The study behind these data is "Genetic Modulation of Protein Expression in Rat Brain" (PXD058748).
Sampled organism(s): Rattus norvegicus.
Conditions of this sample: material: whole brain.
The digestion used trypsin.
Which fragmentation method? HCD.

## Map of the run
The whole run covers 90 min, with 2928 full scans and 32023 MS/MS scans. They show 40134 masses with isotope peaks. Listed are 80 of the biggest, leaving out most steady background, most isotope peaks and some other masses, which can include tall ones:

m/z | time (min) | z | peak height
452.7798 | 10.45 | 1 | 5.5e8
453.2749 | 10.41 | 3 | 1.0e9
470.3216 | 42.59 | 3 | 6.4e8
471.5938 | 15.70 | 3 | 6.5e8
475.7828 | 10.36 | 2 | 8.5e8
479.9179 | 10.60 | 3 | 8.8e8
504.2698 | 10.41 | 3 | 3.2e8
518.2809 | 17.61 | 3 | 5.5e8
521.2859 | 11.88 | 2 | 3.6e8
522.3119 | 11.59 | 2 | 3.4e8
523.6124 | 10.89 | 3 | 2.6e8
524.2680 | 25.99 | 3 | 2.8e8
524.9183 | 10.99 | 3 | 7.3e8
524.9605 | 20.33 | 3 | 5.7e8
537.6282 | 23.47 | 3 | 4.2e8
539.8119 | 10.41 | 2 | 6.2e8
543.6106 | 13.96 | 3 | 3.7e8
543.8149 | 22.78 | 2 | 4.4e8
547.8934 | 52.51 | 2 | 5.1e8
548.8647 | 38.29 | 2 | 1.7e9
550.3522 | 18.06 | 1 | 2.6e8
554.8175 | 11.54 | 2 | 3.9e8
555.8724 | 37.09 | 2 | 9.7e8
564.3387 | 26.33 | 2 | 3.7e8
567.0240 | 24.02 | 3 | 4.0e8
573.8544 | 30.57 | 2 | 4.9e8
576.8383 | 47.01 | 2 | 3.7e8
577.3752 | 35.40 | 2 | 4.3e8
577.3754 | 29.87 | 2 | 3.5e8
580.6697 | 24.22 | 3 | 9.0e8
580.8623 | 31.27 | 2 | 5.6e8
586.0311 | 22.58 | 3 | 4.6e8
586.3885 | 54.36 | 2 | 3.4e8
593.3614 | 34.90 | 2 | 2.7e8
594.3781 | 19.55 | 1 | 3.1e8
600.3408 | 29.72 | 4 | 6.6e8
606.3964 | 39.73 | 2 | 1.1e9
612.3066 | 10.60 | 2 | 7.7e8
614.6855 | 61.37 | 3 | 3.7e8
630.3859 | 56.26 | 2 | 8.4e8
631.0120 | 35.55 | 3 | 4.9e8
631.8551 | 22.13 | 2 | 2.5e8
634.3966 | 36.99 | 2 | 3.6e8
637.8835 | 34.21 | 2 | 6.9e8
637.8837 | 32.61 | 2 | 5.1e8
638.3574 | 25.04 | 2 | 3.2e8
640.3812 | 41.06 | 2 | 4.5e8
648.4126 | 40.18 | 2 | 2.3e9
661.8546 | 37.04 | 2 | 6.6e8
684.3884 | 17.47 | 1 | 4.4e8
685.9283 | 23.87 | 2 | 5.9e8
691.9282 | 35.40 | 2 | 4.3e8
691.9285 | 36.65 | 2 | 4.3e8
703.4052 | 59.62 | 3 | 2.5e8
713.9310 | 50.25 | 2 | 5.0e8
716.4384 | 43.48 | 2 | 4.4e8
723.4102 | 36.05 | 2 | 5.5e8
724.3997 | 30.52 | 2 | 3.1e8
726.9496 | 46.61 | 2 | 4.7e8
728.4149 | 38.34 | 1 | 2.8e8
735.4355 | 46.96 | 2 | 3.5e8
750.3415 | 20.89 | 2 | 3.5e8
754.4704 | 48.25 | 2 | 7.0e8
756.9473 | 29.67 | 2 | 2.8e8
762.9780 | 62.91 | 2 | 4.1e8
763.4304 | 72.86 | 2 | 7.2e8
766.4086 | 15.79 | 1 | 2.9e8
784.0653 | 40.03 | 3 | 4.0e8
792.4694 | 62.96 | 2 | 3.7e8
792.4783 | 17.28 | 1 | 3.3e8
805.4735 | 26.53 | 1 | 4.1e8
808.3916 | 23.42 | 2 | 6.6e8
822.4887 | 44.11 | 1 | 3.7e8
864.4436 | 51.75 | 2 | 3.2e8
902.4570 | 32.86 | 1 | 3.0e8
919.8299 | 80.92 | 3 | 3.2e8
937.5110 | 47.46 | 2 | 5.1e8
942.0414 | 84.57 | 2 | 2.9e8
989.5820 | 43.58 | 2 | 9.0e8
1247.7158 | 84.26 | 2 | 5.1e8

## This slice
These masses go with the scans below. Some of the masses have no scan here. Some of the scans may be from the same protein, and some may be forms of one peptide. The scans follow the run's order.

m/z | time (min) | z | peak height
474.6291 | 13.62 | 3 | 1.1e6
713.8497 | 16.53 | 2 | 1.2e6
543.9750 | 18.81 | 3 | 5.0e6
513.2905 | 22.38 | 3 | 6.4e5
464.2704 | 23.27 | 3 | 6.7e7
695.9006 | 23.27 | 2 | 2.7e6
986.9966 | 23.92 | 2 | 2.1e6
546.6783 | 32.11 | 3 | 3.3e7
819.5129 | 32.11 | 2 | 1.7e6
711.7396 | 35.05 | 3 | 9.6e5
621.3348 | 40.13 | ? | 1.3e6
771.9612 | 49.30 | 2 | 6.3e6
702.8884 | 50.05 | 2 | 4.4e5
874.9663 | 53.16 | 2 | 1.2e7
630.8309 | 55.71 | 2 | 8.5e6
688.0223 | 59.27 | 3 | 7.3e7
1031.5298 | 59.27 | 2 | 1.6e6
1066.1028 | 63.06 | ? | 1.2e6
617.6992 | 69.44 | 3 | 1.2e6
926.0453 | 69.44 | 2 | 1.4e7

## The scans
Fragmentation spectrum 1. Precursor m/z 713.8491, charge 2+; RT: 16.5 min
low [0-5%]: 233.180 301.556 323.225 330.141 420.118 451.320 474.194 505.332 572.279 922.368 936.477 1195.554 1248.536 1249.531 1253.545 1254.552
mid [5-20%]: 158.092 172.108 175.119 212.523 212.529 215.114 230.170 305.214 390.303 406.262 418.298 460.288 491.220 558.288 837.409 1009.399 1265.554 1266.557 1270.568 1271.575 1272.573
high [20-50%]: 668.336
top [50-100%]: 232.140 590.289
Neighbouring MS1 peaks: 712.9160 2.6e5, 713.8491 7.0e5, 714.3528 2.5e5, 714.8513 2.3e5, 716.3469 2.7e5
Peptide call: (tmtpro)-LSGC(cam)DVGSDGR
Estimated confidence: very high, 99%
From: RT1 class Ia, locus A1 (ENSRNOG00000069209, A0A8I5ZMP3)
Interpreted peaks: 158.092 y1-NH3, 175.119 y1, 215.114 y2-NH3, 232.140 y2, 305.214 intact tag, 330.141 y3-NH3, 390.303 a1, 418.298 b1, 420.118 internal SGC(cam)D, 474.194 y5-NH3, 491.220 y5, 505.332 b2, 572.279 y6-H2O, 590.289 y6, 837.409 b5, 922.368 y9, 936.477 b6, 1009.399 y10, 1195.554 b9

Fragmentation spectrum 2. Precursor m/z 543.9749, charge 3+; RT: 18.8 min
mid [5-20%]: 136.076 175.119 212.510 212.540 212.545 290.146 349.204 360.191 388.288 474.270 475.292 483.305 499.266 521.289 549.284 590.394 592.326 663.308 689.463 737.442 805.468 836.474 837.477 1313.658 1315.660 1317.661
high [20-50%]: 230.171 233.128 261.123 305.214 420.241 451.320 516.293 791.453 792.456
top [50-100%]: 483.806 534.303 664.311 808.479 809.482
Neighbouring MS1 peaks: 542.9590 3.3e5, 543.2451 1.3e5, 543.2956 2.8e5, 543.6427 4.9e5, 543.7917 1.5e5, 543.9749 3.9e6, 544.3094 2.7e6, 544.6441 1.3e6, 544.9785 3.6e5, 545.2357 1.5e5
Peptide call: (tmtpro)-DEDPYVRK(tmtpro)
Estimated confidence: moderate, 65%
From: AP-2 complex subunit beta (Ap2b1, P62944) (or a close relative), if the peptide is right
Interpreted peaks: 136.076 Imm-Y, 305.214 intact tag, 360.191 internal PYV, 420.241 b1, 451.320 y1, 475.292 y5-NH3²⁺, 483.806 y5²⁺, 516.293 internal PYVR, 521.289 a2, 549.284 b2, 590.394 y2-NH3, 664.311 b3, 689.463 y3-NH3

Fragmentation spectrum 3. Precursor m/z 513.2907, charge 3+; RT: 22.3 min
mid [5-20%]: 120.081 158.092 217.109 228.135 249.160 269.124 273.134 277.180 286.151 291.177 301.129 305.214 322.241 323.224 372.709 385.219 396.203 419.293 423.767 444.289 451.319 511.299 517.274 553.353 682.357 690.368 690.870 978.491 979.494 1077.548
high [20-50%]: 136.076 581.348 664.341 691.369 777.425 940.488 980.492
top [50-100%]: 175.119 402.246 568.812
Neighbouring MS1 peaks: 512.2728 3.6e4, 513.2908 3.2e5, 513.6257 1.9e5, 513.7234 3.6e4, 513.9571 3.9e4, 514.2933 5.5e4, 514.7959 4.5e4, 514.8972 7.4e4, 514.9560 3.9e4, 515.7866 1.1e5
Peptide call: (tmtpro)-RHYLFDVQR
Estimated confidence: very high, 99%
From: ATP synthase peripheral stalk subunit b, mitochondrial (Atp5pb, P19511)
Interpreted peaks: 120.081 Imm-F, 136.076 Imm-Y, 158.092 y1-NH3, 175.119 y1, 228.135 internal VQ, 273.134 internal HY-CO, 286.151 y2-NH3, 291.177 b2-NH3²⁺, 301.129 internal HY, 305.214 intact tag, 372.709 b3-NH3²⁺, 385.219 y3-NH3, 402.246 y3, 511.299 b5²⁺, 517.274 y4, 568.812 b6²⁺, 581.348 b2-NH3, 664.341 y5, 777.425 y6, 940.488 y7, 1077.548 y8

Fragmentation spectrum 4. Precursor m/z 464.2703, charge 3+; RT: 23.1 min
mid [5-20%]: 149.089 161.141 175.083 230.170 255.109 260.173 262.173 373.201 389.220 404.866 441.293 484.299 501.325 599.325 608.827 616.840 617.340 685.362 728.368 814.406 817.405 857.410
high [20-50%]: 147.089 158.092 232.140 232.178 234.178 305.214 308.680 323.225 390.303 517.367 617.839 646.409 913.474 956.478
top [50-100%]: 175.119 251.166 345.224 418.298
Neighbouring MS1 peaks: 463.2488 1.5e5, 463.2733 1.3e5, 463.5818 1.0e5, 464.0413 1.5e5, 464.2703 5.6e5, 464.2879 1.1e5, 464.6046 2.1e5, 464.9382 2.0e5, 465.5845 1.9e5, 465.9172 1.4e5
Peptide call: (tmtpro)-LVEEDRIGR
Estimated confidence: very high, 99%
From: Proline-rich transmembrane protein 2 (Prrt2, D3ZFB6)
Interpreted peaks: 158.092 y1-NH3, 175.119 y1, 232.140 y2, 251.166 y4²⁺, 305.214 intact tag, 308.680 y5²⁺, 345.224 y3, 373.201 y6²⁺, 390.303 a1, 418.298 b1, 484.299 y4-NH3, 501.325 y4, 517.367 b2, 599.325 y5-NH3, 646.409 b3, 728.368 y6-NH3, 857.410 y7-NH3, 956.478 y8-NH3

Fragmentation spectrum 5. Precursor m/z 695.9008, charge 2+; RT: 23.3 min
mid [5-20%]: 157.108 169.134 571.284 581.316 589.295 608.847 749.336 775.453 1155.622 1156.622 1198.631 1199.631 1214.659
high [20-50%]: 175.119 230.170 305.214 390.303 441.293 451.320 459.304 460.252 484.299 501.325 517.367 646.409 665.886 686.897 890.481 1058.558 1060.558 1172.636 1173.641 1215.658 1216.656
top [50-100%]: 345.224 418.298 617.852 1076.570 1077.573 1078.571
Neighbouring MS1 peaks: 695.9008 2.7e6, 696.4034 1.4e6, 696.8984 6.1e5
Same neutral mass as scan 4, in a different charge state and at about the same time. Recurring here: that scan's b1, b2, b3, y1, y3 and y4.
Peptide call: (tmtpro)-LVEEDRIGR
Estimated confidence: very high, 99%
From: Proline-rich transmembrane protein 2 (Prrt2, D3ZFB6)
Interpreted peaks: 157.108 y1-H2O, 175.119 y1, 305.214 intact tag, 345.224 y3, 390.303 a1, 418.298 b1, 484.299 y4-NH3, 501.325 y4, 517.367 b2, 608.847 b8²⁺, 646.409 b3, 686.897 parent-H2O²⁺, 775.453 b4, 890.481 b5

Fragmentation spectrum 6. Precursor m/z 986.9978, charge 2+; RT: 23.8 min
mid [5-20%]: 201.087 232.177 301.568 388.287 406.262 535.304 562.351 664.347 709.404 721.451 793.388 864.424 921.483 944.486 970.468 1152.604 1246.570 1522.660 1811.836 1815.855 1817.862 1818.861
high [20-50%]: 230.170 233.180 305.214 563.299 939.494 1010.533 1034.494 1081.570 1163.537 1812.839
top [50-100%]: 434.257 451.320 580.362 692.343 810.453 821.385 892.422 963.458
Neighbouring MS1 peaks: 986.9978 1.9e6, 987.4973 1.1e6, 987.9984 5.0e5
Peptide call: (tmtpro)-EEEEAAAETEEK(tmtpro)
Estimated confidence: very high, 99%
From: Protein flightless-1 homolog (Flii, Q5RKI5)
Interpreted peaks: 201.087 internal EA, 305.214 intact tag, 406.262 a1, 434.257 b1, 451.320 y1, 535.304 a2, 562.351 y2-H2O, 563.299 b2, 580.362 y2, 664.347 a3, 692.343 b3, 709.404 y3, 793.388 a4, 810.453 y4, 821.385 b4, 864.424 a5, 892.422 b5, 921.483 y5-H2O, 939.494 y5, 963.458 b6, 1010.533 y6, 1034.494 b7, 1081.570 y7, 1152.604 y8, 1163.537 b8, 1246.570 b9-H2O, 1522.660 b11

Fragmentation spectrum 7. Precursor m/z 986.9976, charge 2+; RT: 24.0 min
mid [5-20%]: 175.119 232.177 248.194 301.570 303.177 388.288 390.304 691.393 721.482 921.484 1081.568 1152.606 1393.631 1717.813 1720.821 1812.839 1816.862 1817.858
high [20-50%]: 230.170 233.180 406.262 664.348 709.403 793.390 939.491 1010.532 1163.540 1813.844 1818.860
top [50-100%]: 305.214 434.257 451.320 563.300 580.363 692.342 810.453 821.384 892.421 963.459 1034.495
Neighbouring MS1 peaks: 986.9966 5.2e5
Same precursor as scan 6 and at about the same time. The peaks in common include that scan's y1, y2, y3, y4, y5, y6, y7 and y8.
Peptide call: (tmtpro)-EEEEAAAETEEK(tmtpro)
Estimated confidence: very high, 99%
From: Protein flightless-1 homolog (Flii, Q5RKI5)
Interpreted peaks: 305.214 intact tag, 406.262 a1, 434.257 b1, 451.320 y1, 563.300 b2, 580.363 y2, 664.348 a3, 691.393 y3-H2O, 692.342 b3, 709.403 y3, 793.390 a4, 810.453 y4, 821.384 b4, 892.421 b5, 921.484 y5-H2O, 939.491 y5, 963.459 b6, 1010.532 y6, 1034.495 b7, 1081.568 y7, 1152.606 y8, 1163.540 b8, 1393.631 b10

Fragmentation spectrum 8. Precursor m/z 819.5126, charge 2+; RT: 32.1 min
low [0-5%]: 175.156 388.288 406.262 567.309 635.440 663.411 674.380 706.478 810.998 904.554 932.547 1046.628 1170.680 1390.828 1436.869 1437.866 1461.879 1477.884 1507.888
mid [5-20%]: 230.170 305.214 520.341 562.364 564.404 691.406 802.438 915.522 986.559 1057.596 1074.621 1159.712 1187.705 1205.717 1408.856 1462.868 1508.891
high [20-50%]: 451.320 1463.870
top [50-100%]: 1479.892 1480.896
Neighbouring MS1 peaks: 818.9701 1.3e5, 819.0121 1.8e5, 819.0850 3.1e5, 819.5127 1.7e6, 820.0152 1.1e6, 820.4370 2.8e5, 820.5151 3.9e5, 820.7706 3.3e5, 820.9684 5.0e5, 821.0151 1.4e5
Peptide call: (tmtpro)-TREQLAALK(tmtpro)
Estimated confidence: very high, 99%
From: ATPase inhibitor, mitochondrial (Atp5if1, Q03344)
Interpreted peaks: 305.214 intact tag, 406.262 b1, 451.320 y1, 562.364 b2, 564.404 y2, 635.440 y3, 663.411 a3, 674.380 b3-NH3, 691.406 b3, 706.478 y4, 802.438 b4-NH3, 810.998 parent-NH3²⁺, 904.554 a5, 915.522 b5-NH3, 932.547 b5, 986.559 b6-NH3, 1046.628 a7, 1057.596 b7-NH3, 1074.621 b7, 1159.712 a8, 1170.680 b8-NH3, 1187.705 b8

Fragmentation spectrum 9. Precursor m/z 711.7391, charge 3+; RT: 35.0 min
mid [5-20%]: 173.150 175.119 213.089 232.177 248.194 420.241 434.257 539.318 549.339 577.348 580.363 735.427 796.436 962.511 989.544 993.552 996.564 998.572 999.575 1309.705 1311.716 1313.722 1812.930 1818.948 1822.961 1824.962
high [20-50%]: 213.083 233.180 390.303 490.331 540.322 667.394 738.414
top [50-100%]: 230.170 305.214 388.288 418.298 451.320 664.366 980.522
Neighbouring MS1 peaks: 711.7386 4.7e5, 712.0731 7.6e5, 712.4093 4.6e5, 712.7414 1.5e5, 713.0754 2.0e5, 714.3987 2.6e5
Peptide call: (tmtpro)-LMDGK(tmtpro)PSESEK(tmtpro)
Estimated confidence: very high, 99%
From: Histone-lysine N-methyltransferase SMYD3 (Smyd3, Q4V8B9)
Interpreted peaks: 305.214 intact tag, 390.303 a1, 418.298 b1, 451.320 y1, 490.331 internal GK(tmtpro), 549.339 b2, 577.348 b5²⁺, 580.363 y2, 664.366 b3, 667.394 y3, 735.427 y8²⁺, 796.436 y4, 962.511 y6-H2O, 980.522 y6

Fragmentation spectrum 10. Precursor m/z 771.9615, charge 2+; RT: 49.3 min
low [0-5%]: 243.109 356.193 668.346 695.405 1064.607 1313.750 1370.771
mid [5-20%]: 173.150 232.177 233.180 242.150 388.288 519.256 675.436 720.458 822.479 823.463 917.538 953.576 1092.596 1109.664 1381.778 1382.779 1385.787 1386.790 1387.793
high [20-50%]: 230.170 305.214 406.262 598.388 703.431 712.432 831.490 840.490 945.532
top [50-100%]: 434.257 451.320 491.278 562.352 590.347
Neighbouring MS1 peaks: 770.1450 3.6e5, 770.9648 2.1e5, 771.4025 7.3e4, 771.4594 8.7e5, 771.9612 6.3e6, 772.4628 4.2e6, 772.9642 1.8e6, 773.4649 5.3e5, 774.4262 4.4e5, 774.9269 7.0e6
Peptide call: (tmtpro)-EGVIQNFK(tmtpro)
Estimated confidence: very high, 99%
From: Afadin (Afdn, O35889)
Interpreted peaks: 242.150 internal IQ, 243.109 internal QN, 305.214 intact tag, 356.193 internal IQN, 406.262 a1, 434.257 b1, 451.320 y1, 491.278 b2, 562.352 a3, 590.347 b3, 598.388 y2, 675.436 a4, 695.405 y3-NH3, 703.431 b4, 712.432 y3, 822.479 y4-H2O, 823.463 y4-NH3, 831.490 b5, 840.490 y4, 917.538 a6, 945.532 b6, 953.576 y5, 1064.607 a7, 1092.596 b7, 1109.664 y7

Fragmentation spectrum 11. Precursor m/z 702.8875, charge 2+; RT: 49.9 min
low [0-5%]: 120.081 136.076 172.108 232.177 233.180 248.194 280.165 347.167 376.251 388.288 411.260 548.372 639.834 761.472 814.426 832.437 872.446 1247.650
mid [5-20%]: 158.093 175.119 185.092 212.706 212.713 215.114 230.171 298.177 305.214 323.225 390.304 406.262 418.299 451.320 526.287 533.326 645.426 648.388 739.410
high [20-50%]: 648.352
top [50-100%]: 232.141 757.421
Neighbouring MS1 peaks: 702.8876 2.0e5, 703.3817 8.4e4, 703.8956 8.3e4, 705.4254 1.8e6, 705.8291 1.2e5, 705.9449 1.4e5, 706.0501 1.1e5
Peptide call: (tmtpro)-LDDPSLLDGR
Estimated confidence: very high, 99%
From: Patatin-like phospholipase domain-containing protein 7 (Pnpla7, Q5BK26)
Interpreted peaks: 158.093 y1-NH3, 175.119 y1, 185.092 internal PS, 215.114 y2-NH3, 232.141 y2, 280.165 internal PSL-H2O, 298.177 internal PSL, 305.214 intact tag, 347.167 y3, 390.304 a1, 411.260 internal PSLL, 418.299 b1, 526.287 internal PSLLD, 533.326 b2, 648.352 b3, 739.410 y7-H2O, 757.421 y7, 814.426 b5-H2O, 832.437 b5, 872.446 y8

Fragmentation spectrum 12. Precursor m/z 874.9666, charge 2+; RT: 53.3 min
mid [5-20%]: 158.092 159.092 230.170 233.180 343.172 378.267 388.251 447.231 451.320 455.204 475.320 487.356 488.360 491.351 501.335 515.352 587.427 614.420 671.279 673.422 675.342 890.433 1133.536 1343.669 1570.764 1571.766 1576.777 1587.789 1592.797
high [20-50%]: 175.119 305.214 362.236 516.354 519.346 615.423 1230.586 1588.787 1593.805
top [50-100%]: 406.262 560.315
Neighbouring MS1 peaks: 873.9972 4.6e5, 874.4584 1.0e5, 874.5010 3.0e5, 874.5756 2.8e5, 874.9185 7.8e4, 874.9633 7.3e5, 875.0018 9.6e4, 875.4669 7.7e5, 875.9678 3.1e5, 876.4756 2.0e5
Peptide call: (tmtpro)-TLPGWNTDISNAR
Estimated confidence: very high, 99%
From: Adenylosuccinate synthetase isozyme 2 (Adss2, A6JGD7)
Interpreted peaks: 158.092 y1-NH3, 159.092 Imm-W, 175.119 y1, 305.214 intact tag, 343.172 y3-NH3, 378.267 a1, 406.262 b1, 447.231 y4, 455.204 internal PGWN, 491.351 a2, 501.335 b2-H2O, 519.346 b2, 560.315 y5, 671.279 internal PGWNTD, 673.422 b4, 675.342 y6, 890.433 y8, 1133.536 y10, 1230.586 y11, 1343.669 y12

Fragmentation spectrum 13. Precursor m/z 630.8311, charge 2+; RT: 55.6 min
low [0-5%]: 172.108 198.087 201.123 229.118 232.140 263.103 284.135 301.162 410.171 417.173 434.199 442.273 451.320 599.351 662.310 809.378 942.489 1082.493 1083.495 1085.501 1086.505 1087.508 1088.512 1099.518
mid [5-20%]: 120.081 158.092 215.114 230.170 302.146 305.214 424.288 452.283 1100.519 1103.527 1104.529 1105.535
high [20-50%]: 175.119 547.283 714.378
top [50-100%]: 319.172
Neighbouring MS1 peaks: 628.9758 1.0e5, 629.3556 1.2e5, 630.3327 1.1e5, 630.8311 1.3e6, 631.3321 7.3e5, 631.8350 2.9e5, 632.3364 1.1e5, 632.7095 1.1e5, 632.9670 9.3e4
Peptide call: (tmtpro)-FFDIDSGR
Estimated confidence: very high, 99%
From: Plasma membrane calcium-transporting ATPase 1 (Atp2b1, P11505) (or a close relative)
Interpreted peaks: 120.081 Imm-F, 158.092 y1-NH3, 175.119 y1, 201.123 internal DI-CO, 215.114 y2-NH3, 229.118 internal DI, 232.140 y2, 263.103 internal FD, 301.162 y3-H2O, 302.146 y3-NH3, 305.214 intact tag, 319.172 y3, 417.173 y4-NH3, 424.288 a1, 434.199 y4, 452.283 b1, 547.283 y5, 599.351 b2, 662.310 y6, 714.378 b3, 809.378 y7, 942.489 b5

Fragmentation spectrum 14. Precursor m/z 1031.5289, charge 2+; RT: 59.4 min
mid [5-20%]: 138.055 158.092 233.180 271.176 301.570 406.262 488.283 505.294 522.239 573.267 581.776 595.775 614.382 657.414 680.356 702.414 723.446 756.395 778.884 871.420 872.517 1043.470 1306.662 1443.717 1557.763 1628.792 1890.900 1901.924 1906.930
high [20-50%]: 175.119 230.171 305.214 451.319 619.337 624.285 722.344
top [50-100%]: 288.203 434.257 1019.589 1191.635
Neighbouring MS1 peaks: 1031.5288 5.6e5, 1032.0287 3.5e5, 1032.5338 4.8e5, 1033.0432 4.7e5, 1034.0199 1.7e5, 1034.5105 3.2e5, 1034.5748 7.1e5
Peptide call: (tmtpro)-EANHDGDFGITLAELR
Estimated confidence: very high, 99%
From: Plasma membrane calcium-transporting ATPase 1 (Atp2b1, P11505)
Interpreted peaks: 158.092 y1-NH3, 175.119 y1, 271.176 y2-NH3, 288.203 y2, 305.214 intact tag, 406.262 a1, 434.257 b1, 488.283 y4, 505.294 b2, 595.775 b8²⁺, 619.337 b3, 624.285 b9²⁺, 702.414 y6, 722.344 b11-H2O²⁺, 756.395 b4, 778.884 b12-H2O²⁺, 871.420 b5, 872.517 y8, 1019.589 y9, 1043.470 b7, 1191.635 y11, 1306.662 y12, 1443.717 y13, 1557.763 y14, 1628.792 y15

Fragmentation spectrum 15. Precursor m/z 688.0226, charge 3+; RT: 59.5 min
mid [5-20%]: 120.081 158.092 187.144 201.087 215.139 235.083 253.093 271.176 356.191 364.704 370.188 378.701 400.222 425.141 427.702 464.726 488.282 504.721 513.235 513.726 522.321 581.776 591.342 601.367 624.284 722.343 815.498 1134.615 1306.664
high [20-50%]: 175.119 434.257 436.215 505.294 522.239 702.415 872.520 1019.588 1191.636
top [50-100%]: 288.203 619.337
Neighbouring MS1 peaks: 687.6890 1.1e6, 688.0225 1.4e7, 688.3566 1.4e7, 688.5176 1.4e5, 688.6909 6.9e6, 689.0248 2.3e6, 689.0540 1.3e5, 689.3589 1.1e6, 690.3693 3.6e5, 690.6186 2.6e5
The same neutral mass as scan 14, in a different charge state and at about the same time. Recurring here: scan 14's y1, y2, y4, y6, y8, y9, y11 and y12.
Peptide call: (tmtpro)-EANHDGDFGITLAELR
Estimated confidence: very high, 99%
From: Plasma membrane calcium-transporting ATPase 1 (Atp2b1, P11505)
Interpreted peaks: 120.081 Imm-F, 158.092 y1-NH3, 175.119 y1, 187.144 internal IT-CO, 201.087 internal AE, 215.139 internal IT, 253.093 internal HD, 271.176 y2-NH3, 288.203 y2, 370.188 b4-NH3²⁺, 378.701 b4²⁺, 400.222 y3-NH3, 425.141 internal HDGD, 427.702 b5-NH3²⁺, 434.257 b1, 436.215 b5²⁺, 464.726 b6²⁺, 488.282 y4, 505.294 b2, 513.235 b7-H2O²⁺, 513.726 b7-NH3²⁺, 522.239 b7²⁺, 591.342 a3, 601.367 y5, 619.337 b3, 624.284 b9²⁺, 702.415 y6, 722.343 b11-H2O²⁺, 815.498 y7, 872.520 y8, 1019.588 y9, 1134.615 y10, 1191.636 y11, 1306.664 y12

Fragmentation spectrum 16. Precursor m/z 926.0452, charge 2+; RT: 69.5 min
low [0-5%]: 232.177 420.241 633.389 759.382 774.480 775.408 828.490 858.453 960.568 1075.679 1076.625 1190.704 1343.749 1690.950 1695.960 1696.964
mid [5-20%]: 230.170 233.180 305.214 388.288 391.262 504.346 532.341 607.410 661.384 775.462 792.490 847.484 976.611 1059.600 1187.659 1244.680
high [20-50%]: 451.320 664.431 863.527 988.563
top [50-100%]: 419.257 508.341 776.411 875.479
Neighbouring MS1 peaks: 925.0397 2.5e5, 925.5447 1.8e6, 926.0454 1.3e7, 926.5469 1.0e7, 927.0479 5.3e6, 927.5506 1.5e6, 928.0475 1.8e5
Peptide call: (tmtpro)-NIEDVIAQGVGK(tmtpro)
Estimated confidence: very high, 99%
From: Large ribosomal subunit protein P2 (Rplp2, P02401)
Interpreted peaks: 305.214 intact tag, 391.262 a1, 419.257 b1, 451.320 y1, 504.346 a2, 508.341 y2, 532.341 b2, 607.410 y3, 633.389 a3, 661.384 b3, 664.431 y4, 759.382 b4-NH3, 775.462 y5-NH3, 776.411 b4, 792.490 y5, 847.484 a5, 858.453 b5-NH3, 863.527 y6, 875.479 b5, 960.568 a6, 976.611 y7, 988.563 b6, 1059.600 b7, 1075.679 y8, 1187.659 b8, 1190.704 y9, 1244.680 b9, 1343.749 b10

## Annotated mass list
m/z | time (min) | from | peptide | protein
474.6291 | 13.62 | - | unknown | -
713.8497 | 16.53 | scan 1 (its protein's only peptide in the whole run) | (tmtpro)-LSGC(cam)DVGSDGR | RT1 class Ia, locus A1 (A0A8I5ZMP3) (rests on one peptide)
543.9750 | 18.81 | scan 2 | (tmtpro)-DEDPYVRK(tmtpro) (uncertain) | Ap2b1 (or a close relative), if the peptide is right
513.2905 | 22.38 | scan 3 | (tmtpro)-RHYLFDVQR | Atp5pb
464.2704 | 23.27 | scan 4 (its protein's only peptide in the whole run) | (tmtpro)-LVEEDRIGR | Prrt2 (rests on one peptide)
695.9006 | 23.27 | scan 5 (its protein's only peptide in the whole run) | (tmtpro)-LVEEDRIGR | Prrt2 (rests on one peptide)
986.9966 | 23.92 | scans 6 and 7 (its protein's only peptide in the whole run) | (tmtpro)-EEEEAAAETEEK(tmtpro) | Flii (rests on one peptide)
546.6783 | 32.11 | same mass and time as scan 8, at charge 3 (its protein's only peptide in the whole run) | (tmtpro)-TREQLAALK(tmtpro) | Atp5if1 (rests on one peptide)
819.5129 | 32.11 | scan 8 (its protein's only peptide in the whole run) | (tmtpro)-TREQLAALK(tmtpro) | Atp5if1 (rests on one peptide)
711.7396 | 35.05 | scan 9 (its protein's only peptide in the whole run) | (tmtpro)-LMDGK(tmtpro)PSESEK(tmtpro) | Smyd3 (rests on one peptide)
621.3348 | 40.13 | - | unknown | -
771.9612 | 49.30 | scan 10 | (tmtpro)-EGVIQNFK(tmtpro) | Afdn
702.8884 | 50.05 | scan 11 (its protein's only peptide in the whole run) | (tmtpro)-LDDPSLLDGR | Pnpla7 (rests on one peptide)
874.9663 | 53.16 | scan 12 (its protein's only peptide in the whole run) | (tmtpro)-TLPGWNTDISNAR | Adss2 (rests on one peptide)
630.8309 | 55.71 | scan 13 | (tmtpro)-FFDIDSGR | Atp2b1 (or a close relative)
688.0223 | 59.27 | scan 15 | (tmtpro)-EANHDGDFGITLAELR | Atp2b1
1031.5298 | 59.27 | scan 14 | (tmtpro)-EANHDGDFGITLAELR | Atp2b1
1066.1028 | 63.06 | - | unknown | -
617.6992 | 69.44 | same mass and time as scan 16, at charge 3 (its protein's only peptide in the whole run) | (tmtpro)-NIEDVIAQGVGK(tmtpro) | Rplp2 (rests on one peptide)
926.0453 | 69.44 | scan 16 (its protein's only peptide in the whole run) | (tmtpro)-NIEDVIAQGVGK(tmtpro) | Rplp2 (rests on one peptide)

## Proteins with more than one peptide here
- Scans 13, 14 and 15: 2 peptides of Plasma membrane calcium-transporting ATPase 1 (Atp2b1, P11505). These scans cover residues 20-35 and 953-960 of its 1220 residues. 1 of the peptides could also come from a close relative.